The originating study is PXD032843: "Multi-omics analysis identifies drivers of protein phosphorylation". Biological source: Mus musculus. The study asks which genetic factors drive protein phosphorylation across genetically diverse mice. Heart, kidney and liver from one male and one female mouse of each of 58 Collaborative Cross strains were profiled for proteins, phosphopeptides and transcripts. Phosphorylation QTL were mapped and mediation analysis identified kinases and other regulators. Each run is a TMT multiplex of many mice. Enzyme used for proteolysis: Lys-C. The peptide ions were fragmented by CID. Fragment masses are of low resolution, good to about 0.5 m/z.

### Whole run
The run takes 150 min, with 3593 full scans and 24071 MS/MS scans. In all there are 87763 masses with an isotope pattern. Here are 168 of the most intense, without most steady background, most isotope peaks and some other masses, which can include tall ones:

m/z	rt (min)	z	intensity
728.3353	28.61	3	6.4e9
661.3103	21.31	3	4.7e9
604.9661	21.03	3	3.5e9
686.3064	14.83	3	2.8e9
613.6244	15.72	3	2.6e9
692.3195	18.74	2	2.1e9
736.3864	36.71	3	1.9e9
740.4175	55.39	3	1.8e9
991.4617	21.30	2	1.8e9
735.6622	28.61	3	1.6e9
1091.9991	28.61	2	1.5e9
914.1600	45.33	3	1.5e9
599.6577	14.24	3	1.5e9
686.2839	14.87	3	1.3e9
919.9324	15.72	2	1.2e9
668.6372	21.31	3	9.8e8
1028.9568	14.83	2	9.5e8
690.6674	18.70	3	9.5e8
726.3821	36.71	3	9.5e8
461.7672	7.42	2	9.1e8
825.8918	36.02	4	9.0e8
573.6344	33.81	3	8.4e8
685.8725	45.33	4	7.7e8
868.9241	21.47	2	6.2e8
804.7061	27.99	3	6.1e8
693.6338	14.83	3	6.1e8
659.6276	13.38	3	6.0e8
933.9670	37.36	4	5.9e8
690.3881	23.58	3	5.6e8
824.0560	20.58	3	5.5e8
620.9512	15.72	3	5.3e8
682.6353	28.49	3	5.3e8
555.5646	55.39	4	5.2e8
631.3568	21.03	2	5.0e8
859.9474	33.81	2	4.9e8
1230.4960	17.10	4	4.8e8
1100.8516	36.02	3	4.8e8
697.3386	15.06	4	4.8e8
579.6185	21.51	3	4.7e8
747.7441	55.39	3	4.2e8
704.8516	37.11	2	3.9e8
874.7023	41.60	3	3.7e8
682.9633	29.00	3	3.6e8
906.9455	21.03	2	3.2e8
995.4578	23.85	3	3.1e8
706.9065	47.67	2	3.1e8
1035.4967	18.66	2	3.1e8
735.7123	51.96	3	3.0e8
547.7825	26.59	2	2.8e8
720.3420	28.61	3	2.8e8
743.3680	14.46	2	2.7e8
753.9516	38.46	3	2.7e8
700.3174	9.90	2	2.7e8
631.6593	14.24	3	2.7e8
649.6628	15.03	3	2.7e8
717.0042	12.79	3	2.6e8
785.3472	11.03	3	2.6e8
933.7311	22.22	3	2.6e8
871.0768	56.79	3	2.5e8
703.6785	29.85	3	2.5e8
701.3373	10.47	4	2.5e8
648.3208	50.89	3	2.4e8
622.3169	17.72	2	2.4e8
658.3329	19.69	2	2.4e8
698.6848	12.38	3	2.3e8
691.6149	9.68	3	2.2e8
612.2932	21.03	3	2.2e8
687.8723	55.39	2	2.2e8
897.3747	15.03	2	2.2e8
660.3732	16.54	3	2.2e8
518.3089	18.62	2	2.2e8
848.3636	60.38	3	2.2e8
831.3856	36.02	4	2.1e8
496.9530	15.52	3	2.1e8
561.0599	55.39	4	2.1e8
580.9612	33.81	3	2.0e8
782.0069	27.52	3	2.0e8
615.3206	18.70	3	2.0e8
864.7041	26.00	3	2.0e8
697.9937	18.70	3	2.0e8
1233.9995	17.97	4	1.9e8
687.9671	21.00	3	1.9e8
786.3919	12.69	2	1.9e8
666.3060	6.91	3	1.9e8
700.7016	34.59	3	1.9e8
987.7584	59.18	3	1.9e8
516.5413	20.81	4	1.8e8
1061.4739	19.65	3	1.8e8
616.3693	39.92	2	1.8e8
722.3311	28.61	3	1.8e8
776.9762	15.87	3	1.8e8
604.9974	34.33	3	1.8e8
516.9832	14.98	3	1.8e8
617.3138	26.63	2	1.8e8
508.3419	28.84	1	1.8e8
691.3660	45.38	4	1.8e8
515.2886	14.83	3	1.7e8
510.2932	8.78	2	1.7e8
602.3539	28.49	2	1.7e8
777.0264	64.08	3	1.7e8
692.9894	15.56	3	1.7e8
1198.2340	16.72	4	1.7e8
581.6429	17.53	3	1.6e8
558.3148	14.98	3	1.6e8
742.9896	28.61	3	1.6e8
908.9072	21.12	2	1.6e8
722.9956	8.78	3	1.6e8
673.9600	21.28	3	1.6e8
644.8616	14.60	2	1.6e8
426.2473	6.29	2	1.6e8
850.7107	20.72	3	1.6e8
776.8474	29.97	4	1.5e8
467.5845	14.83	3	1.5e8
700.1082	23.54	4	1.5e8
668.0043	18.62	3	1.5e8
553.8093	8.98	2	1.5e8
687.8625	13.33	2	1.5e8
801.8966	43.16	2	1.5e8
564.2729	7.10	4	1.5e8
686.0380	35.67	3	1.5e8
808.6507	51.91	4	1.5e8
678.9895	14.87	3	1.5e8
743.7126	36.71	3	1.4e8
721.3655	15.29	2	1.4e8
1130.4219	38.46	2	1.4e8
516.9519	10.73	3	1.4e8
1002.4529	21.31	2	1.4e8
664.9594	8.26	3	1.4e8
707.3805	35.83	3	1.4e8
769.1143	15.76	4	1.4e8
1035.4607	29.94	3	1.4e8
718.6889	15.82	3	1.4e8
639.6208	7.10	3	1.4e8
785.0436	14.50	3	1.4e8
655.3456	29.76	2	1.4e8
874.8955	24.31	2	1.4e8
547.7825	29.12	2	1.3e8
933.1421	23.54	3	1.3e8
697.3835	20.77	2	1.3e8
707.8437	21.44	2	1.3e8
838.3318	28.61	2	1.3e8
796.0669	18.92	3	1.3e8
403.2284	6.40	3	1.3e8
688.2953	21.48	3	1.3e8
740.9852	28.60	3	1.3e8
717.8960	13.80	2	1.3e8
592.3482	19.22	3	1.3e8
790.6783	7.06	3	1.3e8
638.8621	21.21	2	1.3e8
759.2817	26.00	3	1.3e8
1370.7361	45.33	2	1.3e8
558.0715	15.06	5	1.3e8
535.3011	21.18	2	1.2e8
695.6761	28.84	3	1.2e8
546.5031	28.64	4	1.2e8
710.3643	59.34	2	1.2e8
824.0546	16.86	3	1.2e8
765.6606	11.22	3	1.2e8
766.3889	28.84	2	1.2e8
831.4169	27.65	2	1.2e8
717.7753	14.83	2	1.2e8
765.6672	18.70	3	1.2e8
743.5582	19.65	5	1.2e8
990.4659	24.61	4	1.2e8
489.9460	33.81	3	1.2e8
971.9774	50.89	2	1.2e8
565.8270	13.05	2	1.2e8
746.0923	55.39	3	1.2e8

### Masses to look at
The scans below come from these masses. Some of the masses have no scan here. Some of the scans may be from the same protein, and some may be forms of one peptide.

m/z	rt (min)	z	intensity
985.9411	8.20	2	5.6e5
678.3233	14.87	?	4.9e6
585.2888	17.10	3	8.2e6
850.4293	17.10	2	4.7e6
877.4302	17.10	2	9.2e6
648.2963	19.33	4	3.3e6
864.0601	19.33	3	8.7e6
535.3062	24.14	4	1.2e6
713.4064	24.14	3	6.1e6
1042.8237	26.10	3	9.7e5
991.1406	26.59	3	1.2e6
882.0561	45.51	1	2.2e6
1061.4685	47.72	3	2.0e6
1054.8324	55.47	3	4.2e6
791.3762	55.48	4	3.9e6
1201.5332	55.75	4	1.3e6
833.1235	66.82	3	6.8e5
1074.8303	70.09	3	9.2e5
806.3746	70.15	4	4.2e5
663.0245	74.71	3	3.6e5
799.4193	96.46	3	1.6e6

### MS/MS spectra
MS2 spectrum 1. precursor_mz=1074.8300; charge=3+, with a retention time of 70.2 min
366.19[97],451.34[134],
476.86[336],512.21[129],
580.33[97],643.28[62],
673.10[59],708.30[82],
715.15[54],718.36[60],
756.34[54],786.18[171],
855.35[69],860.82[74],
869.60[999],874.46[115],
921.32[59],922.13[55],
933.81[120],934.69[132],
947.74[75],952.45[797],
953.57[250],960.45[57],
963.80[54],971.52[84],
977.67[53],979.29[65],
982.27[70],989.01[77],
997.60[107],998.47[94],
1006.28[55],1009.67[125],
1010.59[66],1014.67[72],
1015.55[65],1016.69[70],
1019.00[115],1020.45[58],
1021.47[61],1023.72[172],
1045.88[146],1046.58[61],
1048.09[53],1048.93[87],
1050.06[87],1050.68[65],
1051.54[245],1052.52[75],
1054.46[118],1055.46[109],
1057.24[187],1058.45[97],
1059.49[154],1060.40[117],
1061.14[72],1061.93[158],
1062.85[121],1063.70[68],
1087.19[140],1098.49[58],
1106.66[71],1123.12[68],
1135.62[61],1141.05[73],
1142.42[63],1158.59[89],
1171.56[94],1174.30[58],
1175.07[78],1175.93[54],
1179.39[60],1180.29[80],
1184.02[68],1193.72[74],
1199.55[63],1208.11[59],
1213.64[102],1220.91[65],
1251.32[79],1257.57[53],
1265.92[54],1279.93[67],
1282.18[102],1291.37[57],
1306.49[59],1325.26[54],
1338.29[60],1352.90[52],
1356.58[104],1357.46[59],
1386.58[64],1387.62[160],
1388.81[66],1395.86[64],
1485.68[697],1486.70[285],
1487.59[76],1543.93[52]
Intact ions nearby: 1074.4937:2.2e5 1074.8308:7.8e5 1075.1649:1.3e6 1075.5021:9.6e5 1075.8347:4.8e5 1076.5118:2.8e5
Assignments: 451.34: y1 +K(tmtpro), 580.33: y2 +E, 708.30: y3 +Q, 952.45: y5 +PF, 476.86: y5++, 1023.72: y6 +A, 512.21: y6++, 869.60: y12++, 933.81: y13++ +E, 1175.07: y17++, 1282.18: y19++ +DV, 874.46: b5, 1098.49: b7 +GS(ph), 1356.58: b9 +EE, 1485.68: b10 +E, 1386.58: b21++, 1387.62: b10-H3PO4, 1051.54: b16-H3PO4++, 1087.19: b17-H3PO4++, 953.57: y5 isotope, 1357.46: b9 isotope, 1388.81: b10-H3PO4 isotope, 1486.70: b10 isotope
Assignment: (tmtpro)-LLEDVGS(ph)EEEPEEDDEAPFQEK(tmtpro)
Assignment confidence: 99%
From: Nuclear ubiquitous casein and cyclin-dependent kinase substrate 1 (Nucks1, Q80XU3)

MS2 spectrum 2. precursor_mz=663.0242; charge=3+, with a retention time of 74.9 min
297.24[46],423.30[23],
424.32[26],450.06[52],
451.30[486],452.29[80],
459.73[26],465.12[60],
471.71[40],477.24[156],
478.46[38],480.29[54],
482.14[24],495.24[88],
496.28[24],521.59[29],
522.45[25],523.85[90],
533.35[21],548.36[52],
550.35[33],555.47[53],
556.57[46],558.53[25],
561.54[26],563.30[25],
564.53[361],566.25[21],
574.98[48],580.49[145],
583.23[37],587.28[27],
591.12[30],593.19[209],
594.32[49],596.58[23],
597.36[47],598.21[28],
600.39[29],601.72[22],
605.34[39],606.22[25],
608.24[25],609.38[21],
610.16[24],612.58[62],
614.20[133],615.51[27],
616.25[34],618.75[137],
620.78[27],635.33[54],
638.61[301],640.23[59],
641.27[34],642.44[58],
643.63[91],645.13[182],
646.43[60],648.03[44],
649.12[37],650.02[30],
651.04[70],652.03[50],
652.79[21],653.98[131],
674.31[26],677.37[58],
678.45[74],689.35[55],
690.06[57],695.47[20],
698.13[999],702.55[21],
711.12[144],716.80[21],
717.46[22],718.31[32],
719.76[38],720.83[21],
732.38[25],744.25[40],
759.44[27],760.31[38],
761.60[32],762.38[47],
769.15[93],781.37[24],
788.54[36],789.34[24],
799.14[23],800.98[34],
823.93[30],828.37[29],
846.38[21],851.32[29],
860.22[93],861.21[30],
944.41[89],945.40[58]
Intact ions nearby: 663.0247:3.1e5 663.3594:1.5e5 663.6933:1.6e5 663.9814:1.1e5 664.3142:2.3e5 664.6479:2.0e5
Assignments: 451.30: y1 +K(tmtpro), 678.45: y3 +NL, 614.20: y9++, 698.13: y11++ +PA, 465.12: b4, 593.19: b5 +Q, 860.22: b8 +PAV, 769.15: b15++, 495.24: b5-H3PO4, 564.53: y8++ or y2, 452.29: y1 isotope, 496.28: b5-H3PO4 isotope, 594.32: b5 isotope, 861.21: b8 isotope
Assignment: (ac)-SS(ph)PAQPAVPAPLANLK(tmtpro)
Assignment confidence: 80%
Lower-ranked matches: (ac)-S(ph)SPAQPAVPAPLANLK(tmtpro) (prob. 15%)
The site of the modification is ambiguous.
From: Aldehyde dehydrogenase, cytosolic 1 (Aldh1a7, O35945)

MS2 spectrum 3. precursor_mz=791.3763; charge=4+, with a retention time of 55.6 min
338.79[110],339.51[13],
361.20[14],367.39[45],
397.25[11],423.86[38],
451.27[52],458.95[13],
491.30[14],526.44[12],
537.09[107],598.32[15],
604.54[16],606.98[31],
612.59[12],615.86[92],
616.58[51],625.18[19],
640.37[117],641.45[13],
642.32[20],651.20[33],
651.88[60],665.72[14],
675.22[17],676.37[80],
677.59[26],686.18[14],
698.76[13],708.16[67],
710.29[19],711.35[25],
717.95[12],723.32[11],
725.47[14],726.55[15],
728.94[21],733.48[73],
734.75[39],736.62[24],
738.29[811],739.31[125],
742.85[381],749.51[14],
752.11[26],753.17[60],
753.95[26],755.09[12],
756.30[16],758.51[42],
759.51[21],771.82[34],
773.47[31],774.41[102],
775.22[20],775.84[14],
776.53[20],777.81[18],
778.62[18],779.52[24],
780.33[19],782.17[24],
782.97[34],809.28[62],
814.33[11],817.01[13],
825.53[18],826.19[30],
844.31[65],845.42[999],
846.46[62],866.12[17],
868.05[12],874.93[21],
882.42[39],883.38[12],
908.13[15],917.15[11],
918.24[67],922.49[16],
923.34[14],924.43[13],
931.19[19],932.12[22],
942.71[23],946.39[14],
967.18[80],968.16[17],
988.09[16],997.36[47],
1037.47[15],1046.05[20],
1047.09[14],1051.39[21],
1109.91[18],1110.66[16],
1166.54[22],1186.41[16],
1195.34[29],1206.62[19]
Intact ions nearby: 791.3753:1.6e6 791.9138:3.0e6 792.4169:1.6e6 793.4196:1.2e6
Assignments: 451.27: y1 +K(tmtpro), 676.37: y3 +PQ, 338.79: y3++, 733.48: y4 +G, 537.09: y7++ +PEL, 615.86: y9++ +GT, 708.16: y11++ +LA, 1051.39: b6, 874.93: b12++, 882.42: b13-H3PO4++
Assignment: (tmtpro)-WSTDQEDGS(ph)DQDLAGTPELGPQK(tmtpro)
Assignment confidence: 85%
From: Protein cordon-bleu (Cobl, Q5NBX1)

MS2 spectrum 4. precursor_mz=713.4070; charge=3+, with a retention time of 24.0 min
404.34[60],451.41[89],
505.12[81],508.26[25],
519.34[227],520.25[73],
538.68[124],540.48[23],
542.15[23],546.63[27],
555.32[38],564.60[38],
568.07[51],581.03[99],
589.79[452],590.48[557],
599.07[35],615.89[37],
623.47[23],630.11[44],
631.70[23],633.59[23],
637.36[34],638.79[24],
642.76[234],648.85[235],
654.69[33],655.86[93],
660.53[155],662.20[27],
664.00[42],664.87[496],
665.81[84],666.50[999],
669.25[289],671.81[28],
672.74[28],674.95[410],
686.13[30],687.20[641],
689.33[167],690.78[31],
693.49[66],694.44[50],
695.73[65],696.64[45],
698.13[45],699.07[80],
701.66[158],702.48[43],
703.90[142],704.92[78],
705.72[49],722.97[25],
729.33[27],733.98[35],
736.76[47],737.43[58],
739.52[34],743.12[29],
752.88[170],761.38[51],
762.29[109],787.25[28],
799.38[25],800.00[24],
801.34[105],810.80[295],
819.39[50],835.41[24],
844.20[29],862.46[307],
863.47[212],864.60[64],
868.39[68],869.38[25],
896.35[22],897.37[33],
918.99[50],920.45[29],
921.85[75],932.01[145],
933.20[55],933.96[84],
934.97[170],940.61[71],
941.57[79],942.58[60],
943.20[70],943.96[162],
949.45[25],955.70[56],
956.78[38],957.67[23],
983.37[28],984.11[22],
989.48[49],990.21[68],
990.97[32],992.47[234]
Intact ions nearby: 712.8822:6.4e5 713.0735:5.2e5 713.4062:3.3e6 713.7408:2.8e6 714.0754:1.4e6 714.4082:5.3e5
Assignments: 451.41: y1 +K(tmtpro), 666.50: y3 +QS, 862.46: y5 +PV, 810.80: y9++, 404.34: b1 +(tmtpro)-V, 519.34: b2 +D, 505.12: b4++ +GK(tmtpro), 687.20: b7++ +TS(ph)P, 589.79: b6-H3PO4++, 520.25: b2 isotope, 863.47: y5 isotope
Assignment: (tmtpro)-VDGK(tmtpro)TS(ph)PVQSK(tmtpro)
Assignment confidence: 90%
Lower-ranked matches: (tmtpro)-VDGK(tmtpro)T(ph)SPVQSK(tmtpro) (prob. 5%)
The site of the modification is ambiguous.
From: Growth arrest-specific protein 2 (Gas2, P11862)

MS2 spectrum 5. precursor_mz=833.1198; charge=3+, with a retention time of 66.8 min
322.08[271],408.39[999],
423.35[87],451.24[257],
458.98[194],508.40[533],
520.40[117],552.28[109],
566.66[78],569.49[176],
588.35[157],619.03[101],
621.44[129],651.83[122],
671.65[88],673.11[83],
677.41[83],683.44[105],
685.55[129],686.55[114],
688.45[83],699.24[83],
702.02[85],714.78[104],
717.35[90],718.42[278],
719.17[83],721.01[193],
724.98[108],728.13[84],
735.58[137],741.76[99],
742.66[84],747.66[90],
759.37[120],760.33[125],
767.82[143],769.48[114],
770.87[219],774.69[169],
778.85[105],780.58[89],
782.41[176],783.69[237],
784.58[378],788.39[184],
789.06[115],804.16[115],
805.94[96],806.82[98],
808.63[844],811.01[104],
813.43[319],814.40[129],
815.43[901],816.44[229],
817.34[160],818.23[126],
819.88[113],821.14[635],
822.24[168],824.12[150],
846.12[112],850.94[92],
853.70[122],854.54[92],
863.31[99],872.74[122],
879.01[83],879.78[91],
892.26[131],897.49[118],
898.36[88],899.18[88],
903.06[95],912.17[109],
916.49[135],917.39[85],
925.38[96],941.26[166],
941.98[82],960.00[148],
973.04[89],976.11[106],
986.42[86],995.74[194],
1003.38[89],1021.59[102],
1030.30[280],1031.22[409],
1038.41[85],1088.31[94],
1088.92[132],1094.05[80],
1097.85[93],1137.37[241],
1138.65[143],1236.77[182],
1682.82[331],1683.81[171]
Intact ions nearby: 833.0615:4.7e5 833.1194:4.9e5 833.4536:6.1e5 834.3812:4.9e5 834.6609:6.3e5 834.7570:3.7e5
Assignments: 451.24: y1 +K(tmtpro), 508.40: y2 +G, 621.44: y3 +I, 718.42: y4 +P, 815.43: y5 +P, 408.39: y5++, 916.49: y6 +T, 458.98: y6++, 1031.22: y7 +D, 566.66: y8++ +T, 1038.41: b7, 1137.37: b8 +V, 1236.77: b9 +V, 619.03: b9++, 683.44: b10++ +E, 1682.82: b13 +TDT, 995.74: b16++ +PPI, 588.35: b3-H3PO4, 1138.65: b9-H3PO4, 724.98: b11-H2O++, 782.41: b5-H3PO4 or b12-H2O++, 816.44: y5 isotope, 917.39: y6 isotope, 1683.81: b13 isotope
Assignment: (tmtpro)-TIS(ph)PPSAVVETDTPPIGK(tmtpro)
Assignment confidence: 80%
Lower-ranked matches: (tmtpro)-TISPPS(ph)AVVETDTPPIGK(tmtpro) (prob. 15%)
The site of the modification is ambiguous.
From: Protein cordon-bleu (Cobl, Q5NBX1)

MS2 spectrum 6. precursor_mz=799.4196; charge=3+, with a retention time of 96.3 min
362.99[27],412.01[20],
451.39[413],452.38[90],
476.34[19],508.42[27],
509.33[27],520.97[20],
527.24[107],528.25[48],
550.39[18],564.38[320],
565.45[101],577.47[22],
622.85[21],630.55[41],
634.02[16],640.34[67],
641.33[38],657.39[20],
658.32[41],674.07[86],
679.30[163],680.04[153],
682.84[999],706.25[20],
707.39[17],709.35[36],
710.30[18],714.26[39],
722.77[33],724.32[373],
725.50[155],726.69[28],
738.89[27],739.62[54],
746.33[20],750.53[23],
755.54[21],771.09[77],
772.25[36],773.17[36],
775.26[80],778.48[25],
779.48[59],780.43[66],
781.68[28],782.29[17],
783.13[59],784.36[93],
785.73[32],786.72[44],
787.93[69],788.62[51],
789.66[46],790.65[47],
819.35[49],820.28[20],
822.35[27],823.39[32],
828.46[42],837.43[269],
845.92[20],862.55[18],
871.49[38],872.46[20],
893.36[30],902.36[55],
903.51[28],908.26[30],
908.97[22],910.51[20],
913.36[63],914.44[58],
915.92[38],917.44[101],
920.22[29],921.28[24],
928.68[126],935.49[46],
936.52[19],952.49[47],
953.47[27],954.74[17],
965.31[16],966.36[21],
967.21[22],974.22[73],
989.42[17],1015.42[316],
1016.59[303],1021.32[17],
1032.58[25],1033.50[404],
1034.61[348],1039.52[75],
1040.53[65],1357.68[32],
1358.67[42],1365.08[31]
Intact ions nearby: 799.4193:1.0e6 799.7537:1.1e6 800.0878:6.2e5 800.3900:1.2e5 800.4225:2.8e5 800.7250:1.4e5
Assignments: 451.39: y1 +K(tmtpro), 724.32: y4 +TGN(deam), 527.24: y7++ +QSN, 682.84: y10++ +VLV, 952.49: y15++, 674.07: y10-H2O++, 452.38: y1 isotope, 725.50: y4 isotope
Assignment: (tmtpro)-MGDYGFGVLVQSNTGN(deam)K(tmtpro)
Assignment confidence: 65%
Lower-ranked matches: (tmtpro)-MGDYGFGVLVQ(deam)SNTGNK(tmtpro) (prob. 15%)
The site of the modification is ambiguous.
From: Cytoplasmic polyadenylation element-binding protein 4 (Cpeb4, Q7TN98), if the peptide is right

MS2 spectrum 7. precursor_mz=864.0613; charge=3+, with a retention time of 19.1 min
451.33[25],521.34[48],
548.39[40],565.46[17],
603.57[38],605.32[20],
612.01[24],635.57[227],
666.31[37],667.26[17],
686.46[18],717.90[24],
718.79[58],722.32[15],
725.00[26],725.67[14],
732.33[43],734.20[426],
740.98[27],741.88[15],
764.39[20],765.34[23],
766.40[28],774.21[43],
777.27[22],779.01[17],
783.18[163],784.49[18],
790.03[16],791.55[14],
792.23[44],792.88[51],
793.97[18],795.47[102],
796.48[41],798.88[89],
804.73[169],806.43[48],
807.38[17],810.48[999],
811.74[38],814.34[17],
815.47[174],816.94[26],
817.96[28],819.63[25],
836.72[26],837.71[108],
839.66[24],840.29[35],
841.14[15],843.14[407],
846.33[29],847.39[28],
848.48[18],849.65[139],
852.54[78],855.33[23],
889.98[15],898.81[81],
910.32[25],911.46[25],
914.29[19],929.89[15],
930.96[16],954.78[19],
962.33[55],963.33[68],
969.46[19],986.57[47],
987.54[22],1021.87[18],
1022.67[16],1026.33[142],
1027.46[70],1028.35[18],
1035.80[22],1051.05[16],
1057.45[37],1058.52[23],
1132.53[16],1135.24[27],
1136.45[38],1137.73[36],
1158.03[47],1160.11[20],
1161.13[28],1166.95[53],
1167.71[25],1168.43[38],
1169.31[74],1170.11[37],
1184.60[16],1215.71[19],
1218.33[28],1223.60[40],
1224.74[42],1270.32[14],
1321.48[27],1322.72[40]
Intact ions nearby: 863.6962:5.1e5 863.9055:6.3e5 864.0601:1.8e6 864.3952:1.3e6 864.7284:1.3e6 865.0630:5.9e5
Assignments: 451.33: y1 +K(tmtpro), 666.31: y3 +TN, 795.47: y4 +E, 1057.45: y6 +FD, 1321.48: y8 +PS(ph), 783.18: y10++ +SR, 521.34: b2 +(tmtpro)-TD, 764.39: b4 +NE, 911.46: b5 +M(ox), 1026.33: b6 +D, 635.57: b8++ +SR, 898.81: b12++, 1223.60: y8-H3PO4, 734.20: y10-H3PO4++, 849.65: b12-H3PO4++, 667.26: y3 isotope, 796.48: y4 isotope, 1027.46: b6 isotope, 1058.52: y6 isotope
Assignment: (tmtpro)-TDNEM(ox)DSRPS(ph)FDETNK(tmtpro)
Assignment confidence: 90%
Lower-ranked matches: (tmtpro)-TDNEM(ox)DS(ph)RPSFDETNK(tmtpro) (prob. 5%)
The site of the modification is ambiguous.
From: Ileal sodium/bile acid cotransporter (Slc10a2, P70172)

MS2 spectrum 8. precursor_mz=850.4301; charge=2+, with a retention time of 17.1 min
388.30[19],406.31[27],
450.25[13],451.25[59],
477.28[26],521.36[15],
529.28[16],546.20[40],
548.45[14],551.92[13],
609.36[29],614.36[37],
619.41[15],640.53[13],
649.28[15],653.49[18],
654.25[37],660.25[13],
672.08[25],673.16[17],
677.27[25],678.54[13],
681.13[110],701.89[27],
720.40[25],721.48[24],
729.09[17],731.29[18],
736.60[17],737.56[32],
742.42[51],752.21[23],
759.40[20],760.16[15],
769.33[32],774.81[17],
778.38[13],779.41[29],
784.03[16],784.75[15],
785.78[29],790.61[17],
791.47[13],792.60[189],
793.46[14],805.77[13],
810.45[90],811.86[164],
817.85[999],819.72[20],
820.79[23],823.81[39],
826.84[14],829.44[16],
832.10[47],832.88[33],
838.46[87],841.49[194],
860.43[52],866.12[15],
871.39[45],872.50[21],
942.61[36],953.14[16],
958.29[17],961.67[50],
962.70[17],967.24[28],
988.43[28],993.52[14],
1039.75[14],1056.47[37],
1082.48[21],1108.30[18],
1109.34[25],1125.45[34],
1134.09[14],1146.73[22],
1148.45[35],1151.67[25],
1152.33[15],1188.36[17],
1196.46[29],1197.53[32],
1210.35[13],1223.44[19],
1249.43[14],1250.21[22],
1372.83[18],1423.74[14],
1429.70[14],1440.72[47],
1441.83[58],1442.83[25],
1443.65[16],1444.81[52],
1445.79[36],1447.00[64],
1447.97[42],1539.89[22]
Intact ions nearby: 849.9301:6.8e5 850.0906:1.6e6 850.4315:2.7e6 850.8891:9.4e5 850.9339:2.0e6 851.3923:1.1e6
Assignments: 451.25: y1 +K(tmtpro), 614.36: y2 +Y, 742.42: y3 +Q, 871.39: y4 +E, 942.61: y5 +A, 1056.47: y6 +N, 406.31: b1 +(tmtpro)-T, 477.28: b2 +A, 1125.45: y7-H3PO4, 1196.46: y8-H3PO4, 546.20: b3-H3PO4, 860.43: b6-H3PO4, 988.43: b7-H3PO4, 1151.67: b8-H3PO4, 841.49: precursor-H2O++, 872.50: y4 isotope
Assignment: (tmtpro)-TAS(ph)NAEQYK(tmtpro)
Assignment confidence: 98%
From: Actin filament-associated protein 1 (Afap1, Q80YS6)

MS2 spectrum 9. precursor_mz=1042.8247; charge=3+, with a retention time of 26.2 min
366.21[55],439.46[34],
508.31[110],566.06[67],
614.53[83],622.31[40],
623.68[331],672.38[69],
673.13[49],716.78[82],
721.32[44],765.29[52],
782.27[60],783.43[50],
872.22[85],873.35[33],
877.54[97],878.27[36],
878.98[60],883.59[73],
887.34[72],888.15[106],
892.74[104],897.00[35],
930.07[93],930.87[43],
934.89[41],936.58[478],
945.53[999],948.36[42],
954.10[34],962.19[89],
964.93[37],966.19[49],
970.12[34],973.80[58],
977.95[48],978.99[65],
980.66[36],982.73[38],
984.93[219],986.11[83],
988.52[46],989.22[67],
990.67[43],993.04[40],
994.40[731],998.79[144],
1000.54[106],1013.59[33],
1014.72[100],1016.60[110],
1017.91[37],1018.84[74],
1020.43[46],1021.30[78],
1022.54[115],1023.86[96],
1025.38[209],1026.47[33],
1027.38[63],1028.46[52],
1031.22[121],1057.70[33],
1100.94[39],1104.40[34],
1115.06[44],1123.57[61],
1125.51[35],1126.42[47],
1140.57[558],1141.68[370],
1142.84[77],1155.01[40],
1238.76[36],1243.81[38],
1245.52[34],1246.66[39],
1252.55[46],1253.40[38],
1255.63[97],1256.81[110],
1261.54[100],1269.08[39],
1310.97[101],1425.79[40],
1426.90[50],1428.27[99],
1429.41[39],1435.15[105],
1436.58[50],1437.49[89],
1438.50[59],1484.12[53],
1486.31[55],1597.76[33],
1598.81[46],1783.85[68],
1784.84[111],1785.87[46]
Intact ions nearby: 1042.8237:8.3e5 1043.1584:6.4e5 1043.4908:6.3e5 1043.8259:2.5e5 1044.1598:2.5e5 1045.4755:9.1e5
Assignments: 508.31: y2 +GK(tmtpro), 622.31: y3 +N, 1140.57: y8, 1255.63: y9 +N(deam), 1597.76: y13, 1783.85: y15 +GE, 892.74: y15++, 1125.51: y19++, 877.54: b5, 672.38: b9++, 872.22: b14++, 936.58: b15++ +E, 994.40: b16++ +N(deam), 1022.54: b17++ +G, 566.06: b8-H3PO4++, 623.68: b9-H3PO4++, 716.78: b11-H3PO4++, 1261.54: b22-H3PO4++
Assignment: (tmtpro)-LSSERPS(ph)SDGEGGVEN(deam)GVTTC(cam)NGK(tmtpro)
Assignment confidence: 90%
From: Actin filament-associated protein 1 (Afap1, Q80YS6)

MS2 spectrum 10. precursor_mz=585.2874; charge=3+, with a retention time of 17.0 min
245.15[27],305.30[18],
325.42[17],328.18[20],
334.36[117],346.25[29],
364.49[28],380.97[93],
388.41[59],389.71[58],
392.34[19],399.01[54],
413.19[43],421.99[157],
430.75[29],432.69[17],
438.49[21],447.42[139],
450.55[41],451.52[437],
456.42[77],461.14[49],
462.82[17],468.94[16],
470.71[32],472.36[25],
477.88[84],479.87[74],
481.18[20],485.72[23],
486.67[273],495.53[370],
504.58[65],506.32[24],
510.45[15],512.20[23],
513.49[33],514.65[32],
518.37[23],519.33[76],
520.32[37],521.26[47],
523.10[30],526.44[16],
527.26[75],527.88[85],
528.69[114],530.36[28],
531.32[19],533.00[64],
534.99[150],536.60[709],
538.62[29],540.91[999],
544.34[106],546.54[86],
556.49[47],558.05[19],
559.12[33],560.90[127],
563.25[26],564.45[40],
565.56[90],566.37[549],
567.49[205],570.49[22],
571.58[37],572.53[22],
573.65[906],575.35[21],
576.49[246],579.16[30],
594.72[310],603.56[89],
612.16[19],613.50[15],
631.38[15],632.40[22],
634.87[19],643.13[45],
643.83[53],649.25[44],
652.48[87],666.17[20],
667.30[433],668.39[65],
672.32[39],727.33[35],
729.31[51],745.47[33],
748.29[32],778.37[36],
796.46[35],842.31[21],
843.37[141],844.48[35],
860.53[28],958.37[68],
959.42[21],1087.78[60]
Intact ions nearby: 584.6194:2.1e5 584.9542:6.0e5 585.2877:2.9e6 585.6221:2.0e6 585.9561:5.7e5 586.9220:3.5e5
Assignments: 451.52: y1 +K(tmtpro), 566.37: y2 +D, 667.30: y3 +T, 334.36: y3++, 796.46: y4 +E, 559.12: b2 +(tmtpro)-SS(ph), 672.32: b3 +L, 729.31: b4 +G, 843.37: b5 +N, 421.99: b5++, 958.37: b6 +D, 544.34: b7++ +E, 594.72: b8++ +T, 652.48: b9++ +D, 447.42: y5-H2O++, 631.38: b4-H3PO4, 745.47: b5-H3PO4, 860.53: b6-H3PO4, 495.53: b7-H3PO4++, 603.56: b9-H3PO4++, 567.49: y2 isotope, 668.39: y3 isotope, 844.48: b5 isotope, 959.42: b6 isotope
Assignment: (tmtpro)-SS(ph)LGNDETDK(tmtpro)
Assignment confidence: 85%
Lower-ranked matches: (tmtpro)-S(ph)SLGNDETDK(tmtpro) (prob. 15%)
The site of the modification is ambiguous.
From: Protein cordon-bleu (Cobl, Q5NBX1)

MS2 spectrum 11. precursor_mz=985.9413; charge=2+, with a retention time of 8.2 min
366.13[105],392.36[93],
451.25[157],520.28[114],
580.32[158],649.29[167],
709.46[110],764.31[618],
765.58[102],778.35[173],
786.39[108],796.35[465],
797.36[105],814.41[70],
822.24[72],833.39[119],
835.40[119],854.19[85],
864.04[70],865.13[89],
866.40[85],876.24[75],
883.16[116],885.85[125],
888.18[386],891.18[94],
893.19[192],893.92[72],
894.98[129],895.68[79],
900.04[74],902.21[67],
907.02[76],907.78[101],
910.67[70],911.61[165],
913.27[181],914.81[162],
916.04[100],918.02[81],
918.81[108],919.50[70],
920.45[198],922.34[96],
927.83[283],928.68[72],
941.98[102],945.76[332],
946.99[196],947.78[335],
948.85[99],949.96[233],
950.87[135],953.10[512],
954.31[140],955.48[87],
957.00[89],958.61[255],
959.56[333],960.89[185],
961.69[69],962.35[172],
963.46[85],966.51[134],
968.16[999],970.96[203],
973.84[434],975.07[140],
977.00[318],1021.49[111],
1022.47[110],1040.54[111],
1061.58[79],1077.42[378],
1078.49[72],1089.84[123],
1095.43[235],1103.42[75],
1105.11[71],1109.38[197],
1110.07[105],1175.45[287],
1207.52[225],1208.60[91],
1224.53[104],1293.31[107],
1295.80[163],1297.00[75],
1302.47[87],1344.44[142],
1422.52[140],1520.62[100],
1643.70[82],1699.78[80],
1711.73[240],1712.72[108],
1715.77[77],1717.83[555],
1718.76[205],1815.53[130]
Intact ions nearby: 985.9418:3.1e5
Assignments: 451.25: y1 +K(tmtpro), 580.32: y2 +E, 709.46: y3 +E, 796.35: y4 +S, 911.61: y5 +D, 1040.54: y6 +E, 1207.52: y7 +S(ph), 392.36: b1 +(tmtpro)-S, 520.28: b2 +Q, 649.29: b3 +E, 764.31: b4 +D, 1175.45: b7 +S(ph)ED, 1520.62: b10 +SEE, 778.35: y4-H2O, 1109.38: y7-H3PO4, 1224.53: y8-H3PO4, 833.39: b5-H3PO4, 913.27: b5-H2O, 962.35: b6-H3PO4, 1077.42: b7-H3PO4, 1422.52: b10-H3PO4, 977.00: precursor-H2O++, 797.36: y4 isotope, 963.46: b6-H3PO4 isotope, 1078.49: b7-H3PO4 isotope, 1208.60: y7 isotope
Assignment: (tmtpro)-SQEDS(ph)EDSEEK(tmtpro)
Assignment confidence: 95%
From: Nuclear ubiquitous casein and cyclin-dependent kinase substrate 1 (Nucks1, Q80XU3)

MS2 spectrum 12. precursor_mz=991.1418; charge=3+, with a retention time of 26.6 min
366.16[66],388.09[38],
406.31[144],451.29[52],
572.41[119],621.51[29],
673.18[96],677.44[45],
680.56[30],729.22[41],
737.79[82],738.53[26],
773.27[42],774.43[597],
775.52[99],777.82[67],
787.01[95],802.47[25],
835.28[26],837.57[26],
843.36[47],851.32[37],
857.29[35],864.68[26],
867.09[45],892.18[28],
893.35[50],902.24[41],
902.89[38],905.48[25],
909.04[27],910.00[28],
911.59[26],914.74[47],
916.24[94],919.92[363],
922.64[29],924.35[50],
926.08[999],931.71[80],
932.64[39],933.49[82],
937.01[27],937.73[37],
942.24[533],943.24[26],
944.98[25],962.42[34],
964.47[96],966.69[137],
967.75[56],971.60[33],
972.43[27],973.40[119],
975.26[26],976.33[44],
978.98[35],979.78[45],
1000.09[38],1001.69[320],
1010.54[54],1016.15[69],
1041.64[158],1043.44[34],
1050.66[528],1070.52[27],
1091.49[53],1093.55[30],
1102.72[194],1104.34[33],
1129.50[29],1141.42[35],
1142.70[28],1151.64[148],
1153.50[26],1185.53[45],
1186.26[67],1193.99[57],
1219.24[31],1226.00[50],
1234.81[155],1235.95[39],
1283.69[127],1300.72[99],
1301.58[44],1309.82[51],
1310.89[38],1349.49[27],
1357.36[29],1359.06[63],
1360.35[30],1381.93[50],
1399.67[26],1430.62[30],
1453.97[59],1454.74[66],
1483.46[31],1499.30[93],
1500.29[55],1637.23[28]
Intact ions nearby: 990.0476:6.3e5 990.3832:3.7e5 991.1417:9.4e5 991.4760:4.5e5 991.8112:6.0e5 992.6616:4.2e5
Assignments: 451.29: y1 +K(tmtpro), 677.44: y3 +PE, 774.43: y4 +P, 1070.52: y6 +ES(ph), 1141.42: y7 +A, 1399.67: y9 +EE, 1151.64: y14++, 1283.69: y16++ +PS(ph), 406.31: b1 +(tmtpro)-T, 787.01: b8++, 916.24: b10++ +EE, 1016.15: b12++ +AE, 1043.44: y7-H3PO4, 1102.72: y14-H3PO4++, 1186.26: y15-H3PO4++, 572.41: b3-H3PO4, 680.56: b7-H3PO4++, 737.79: b8-H3PO4++, 802.47: b9-H3PO4++, 867.09: b10-H3PO4++, 1050.66: b13-H3PO4++, 1300.72: a6, 1234.81: y16-H3PO4++ or y15++, 775.52: y4 isotope
Assignment: (tmtpro)-TPS(ph)PK(tmtpro)EEDEEAES(ph)PPEK(tmtpro)
Assignment confidence: 98%
From: Nuclear ubiquitous casein and cyclin-dependent kinase substrate 1 (Nucks1, Q80XU3)

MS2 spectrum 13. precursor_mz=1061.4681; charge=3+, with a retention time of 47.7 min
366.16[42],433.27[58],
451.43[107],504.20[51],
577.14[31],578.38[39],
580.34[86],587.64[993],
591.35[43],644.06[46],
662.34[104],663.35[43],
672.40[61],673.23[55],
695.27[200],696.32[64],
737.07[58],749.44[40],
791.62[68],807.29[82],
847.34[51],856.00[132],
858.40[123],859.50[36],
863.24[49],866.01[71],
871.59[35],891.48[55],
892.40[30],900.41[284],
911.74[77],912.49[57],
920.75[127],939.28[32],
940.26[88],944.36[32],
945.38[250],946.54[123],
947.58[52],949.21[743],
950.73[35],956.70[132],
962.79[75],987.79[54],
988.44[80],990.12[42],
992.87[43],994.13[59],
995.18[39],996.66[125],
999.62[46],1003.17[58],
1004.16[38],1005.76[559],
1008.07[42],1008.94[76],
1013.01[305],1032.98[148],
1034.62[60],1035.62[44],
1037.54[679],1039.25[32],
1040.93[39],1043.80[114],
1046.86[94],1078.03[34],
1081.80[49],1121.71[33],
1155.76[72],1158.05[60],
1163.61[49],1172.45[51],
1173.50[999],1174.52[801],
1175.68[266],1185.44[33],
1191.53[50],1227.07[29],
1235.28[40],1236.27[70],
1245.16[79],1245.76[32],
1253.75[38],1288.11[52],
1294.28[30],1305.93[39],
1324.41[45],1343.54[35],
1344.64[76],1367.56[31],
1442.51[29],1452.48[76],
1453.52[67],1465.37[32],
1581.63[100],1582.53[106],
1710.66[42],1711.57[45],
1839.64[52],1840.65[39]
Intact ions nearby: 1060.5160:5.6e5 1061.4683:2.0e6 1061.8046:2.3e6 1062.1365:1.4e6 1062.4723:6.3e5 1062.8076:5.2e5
Assignments: 451.43: y1 +K(tmtpro), 580.34: y2 +E, 695.27: y3 +D, 858.40: y4 +Y, 945.38: y5 +S, 1173.50: y7 +PM, 587.64: y7++, 866.01: y12++, 504.20: b2 +(tmtpro)-QA, 591.35: b3 +S, 662.34: b4 +A, 749.44: b5 +S, 912.49: b6 +Y, 1452.48: b10, 1581.63: b11 +E, 1710.66: b12 +E, 856.00: b12++, 1839.64: b13 +E, 920.75: b13++, 949.21: b14++ +G, 1005.76: b15++ +L, 807.29: b12-H3PO4++, 956.70: b15-H3PO4++, 996.66: b15-H2O++, 940.26: b14-H2O++ or b14-NH3++, 663.35: b4 isotope, 696.32: y3 isotope, 859.50: y4 isotope, 946.54: y5 isotope, 1174.52: y7 isotope, 1453.52: b10 isotope, 1582.53: b11 isotope, 1711.57: b12 isotope, 1840.65: b13 isotope
Assignment: (tmtpro)-QASASYDS(ph)EEEEEGLPMSYDEK(tmtpro)
Assignment confidence: 70%
Lower-ranked matches: (tmtpro)-QASASY(ph)DSEEEEEGLPMSYDEK(tmtpro) (prob. 20%); (tmtpro)-QASAS(ph)YDSEEEEEGLPMSYDEK(tmtpro) (prob. 5%)
The site of the modification is ambiguous.
From: Bromodomain-containing protein 3 (Brd3, Q8K2F0)

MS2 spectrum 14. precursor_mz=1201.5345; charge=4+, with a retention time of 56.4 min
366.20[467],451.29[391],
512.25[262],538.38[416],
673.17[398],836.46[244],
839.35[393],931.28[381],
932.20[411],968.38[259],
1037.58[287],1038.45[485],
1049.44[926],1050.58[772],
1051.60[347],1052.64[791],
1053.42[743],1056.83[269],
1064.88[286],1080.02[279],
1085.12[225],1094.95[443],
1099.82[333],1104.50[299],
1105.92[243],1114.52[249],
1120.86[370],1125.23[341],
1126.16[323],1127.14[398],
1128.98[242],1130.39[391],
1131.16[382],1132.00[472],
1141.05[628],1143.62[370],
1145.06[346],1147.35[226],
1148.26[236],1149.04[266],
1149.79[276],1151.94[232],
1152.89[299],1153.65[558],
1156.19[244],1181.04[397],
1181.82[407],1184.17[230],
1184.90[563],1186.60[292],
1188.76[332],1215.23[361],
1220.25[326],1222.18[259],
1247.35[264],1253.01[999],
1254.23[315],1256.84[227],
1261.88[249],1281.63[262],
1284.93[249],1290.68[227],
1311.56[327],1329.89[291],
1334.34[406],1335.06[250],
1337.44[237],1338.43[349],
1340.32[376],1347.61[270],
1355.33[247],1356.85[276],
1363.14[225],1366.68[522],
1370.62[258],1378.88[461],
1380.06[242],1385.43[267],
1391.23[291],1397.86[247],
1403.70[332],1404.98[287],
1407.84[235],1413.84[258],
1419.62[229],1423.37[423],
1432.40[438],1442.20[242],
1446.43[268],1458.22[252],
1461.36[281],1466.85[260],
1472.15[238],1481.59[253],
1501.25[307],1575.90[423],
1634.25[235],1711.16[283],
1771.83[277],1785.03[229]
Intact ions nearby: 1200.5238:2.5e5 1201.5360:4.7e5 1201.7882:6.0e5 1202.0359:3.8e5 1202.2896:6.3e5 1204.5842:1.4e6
Assignments: 451.29: y1 +K(tmtpro), 538.38: y2 +S, 839.35: y5 +GDE, 968.38: y6 +E, 1064.88: y15++, 836.46: b5, 1049.44: b7 +NV, 1037.58: b17++, 1130.39: b19++ +NA, 1338.43: b23++, 1247.35: y8-NH3, 1050.58: b7 isotope
Assignment: (tmtpro)-VESSENVPSPTHPPVVINAADDDEDDDDQFS(ph)EEGDESK(tmtpro)
Assignment confidence: 75%
Lower-ranked matches: (tmtpro)-VESSENVPS(ph)PTHPPVVINAADDDEDDDDQFSEEGDESK(tmtpro) (prob. 20%)
The site of the modification is ambiguous.
From: Zinc finger CCCH domain-containing protein 11A (Zc3h11a, Q6NZF1)

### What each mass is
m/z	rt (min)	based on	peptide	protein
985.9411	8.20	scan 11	(tmtpro)-SQEDS(ph)EDSEEK(tmtpro)	Nucks1
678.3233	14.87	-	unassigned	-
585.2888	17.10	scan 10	(tmtpro)-SS(ph)LGNDETDK(tmtpro) (site uncertain)	Cobl
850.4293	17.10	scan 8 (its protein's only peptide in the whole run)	(tmtpro)-TAS(ph)NAEQYK(tmtpro)	Afap1 (rests on one peptide)
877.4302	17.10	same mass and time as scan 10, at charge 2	(tmtpro)-SS(ph)LGNDETDK(tmtpro) (site uncertain)	Cobl
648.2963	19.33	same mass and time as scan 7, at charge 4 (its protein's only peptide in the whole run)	(tmtpro)-TDNEM(ox)DSRPS(ph)FDETNK(tmtpro) (site uncertain)	Slc10a2 (rests on one peptide)
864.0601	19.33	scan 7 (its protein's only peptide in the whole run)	(tmtpro)-TDNEM(ox)DSRPS(ph)FDETNK(tmtpro) (site uncertain)	Slc10a2 (rests on one peptide)
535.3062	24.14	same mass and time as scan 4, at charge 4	(tmtpro)-VDGK(tmtpro)TS(ph)PVQSK(tmtpro) (site uncertain)	Gas2
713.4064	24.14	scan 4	(tmtpro)-VDGK(tmtpro)TS(ph)PVQSK(tmtpro) (site uncertain)	Gas2
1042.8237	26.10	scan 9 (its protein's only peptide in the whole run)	(tmtpro)-LSSERPS(ph)SDGEGGVEN(deam)GVTTC(cam)NGK(tmtpro)	Afap1 (rests on one peptide)
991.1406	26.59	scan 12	(tmtpro)-TPS(ph)PK(tmtpro)EEDEEAES(ph)PPEK(tmtpro)	Nucks1
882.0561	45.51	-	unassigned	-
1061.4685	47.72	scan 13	(tmtpro)-QASASYDS(ph)EEEEEGLPMSYDEK(tmtpro) (site uncertain)	Brd3
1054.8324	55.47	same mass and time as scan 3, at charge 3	(tmtpro)-WSTDQEDGS(ph)DQDLAGTPELGPQK(tmtpro)	Cobl
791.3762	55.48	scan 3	(tmtpro)-WSTDQEDGS(ph)DQDLAGTPELGPQK(tmtpro)	Cobl
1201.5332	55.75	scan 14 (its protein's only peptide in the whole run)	(tmtpro)-VESSENVPSPTHPPVVINAADDDEDDDDQFS(ph)EEGDESK(tmtpro) (site uncertain)	Zc3h11a (rests on one peptide)
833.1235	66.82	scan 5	(tmtpro)-TIS(ph)PPSAVVETDTPPIGK(tmtpro) (site uncertain)	Cobl
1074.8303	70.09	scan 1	(tmtpro)-LLEDVGS(ph)EEEPEEDDEAPFQEK(tmtpro)	Nucks1
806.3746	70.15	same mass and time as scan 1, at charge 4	(tmtpro)-LLEDVGS(ph)EEEPEEDDEAPFQEK(tmtpro)	Nucks1
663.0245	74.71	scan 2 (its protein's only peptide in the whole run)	(ac)-SS(ph)PAQPAVPAPLANLK(tmtpro) (site uncertain)	Aldh1a7 (rests on one peptide)
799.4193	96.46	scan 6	(tmtpro)-MGDYGFGVLVQSNTGN(deam)K(tmtpro) (uncertain)	Cpeb4, if the peptide is right

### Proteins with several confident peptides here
- Scans 1, 11 and 12: 3 peptides of Nuclear ubiquitous casein and cyclin-dependent kinase substrate 1 (Nucks1, Q80XU3). These scans cover residues 54-64, 107-128 and 202-218 of its 234 residues.
- Scans 3, 5 and 10: 3 peptides of Protein cordon-bleu (Cobl, Q5NBX1). These scans cover residues 234-243, 507-529 and 824-841 of its 1337 residues.
- Scans 8 and 9: 2 peptides of Actin filament-associated protein 1 (Afap1, Q80YS6). These scans cover residues 277-300 and 547-555 of its 731 residues.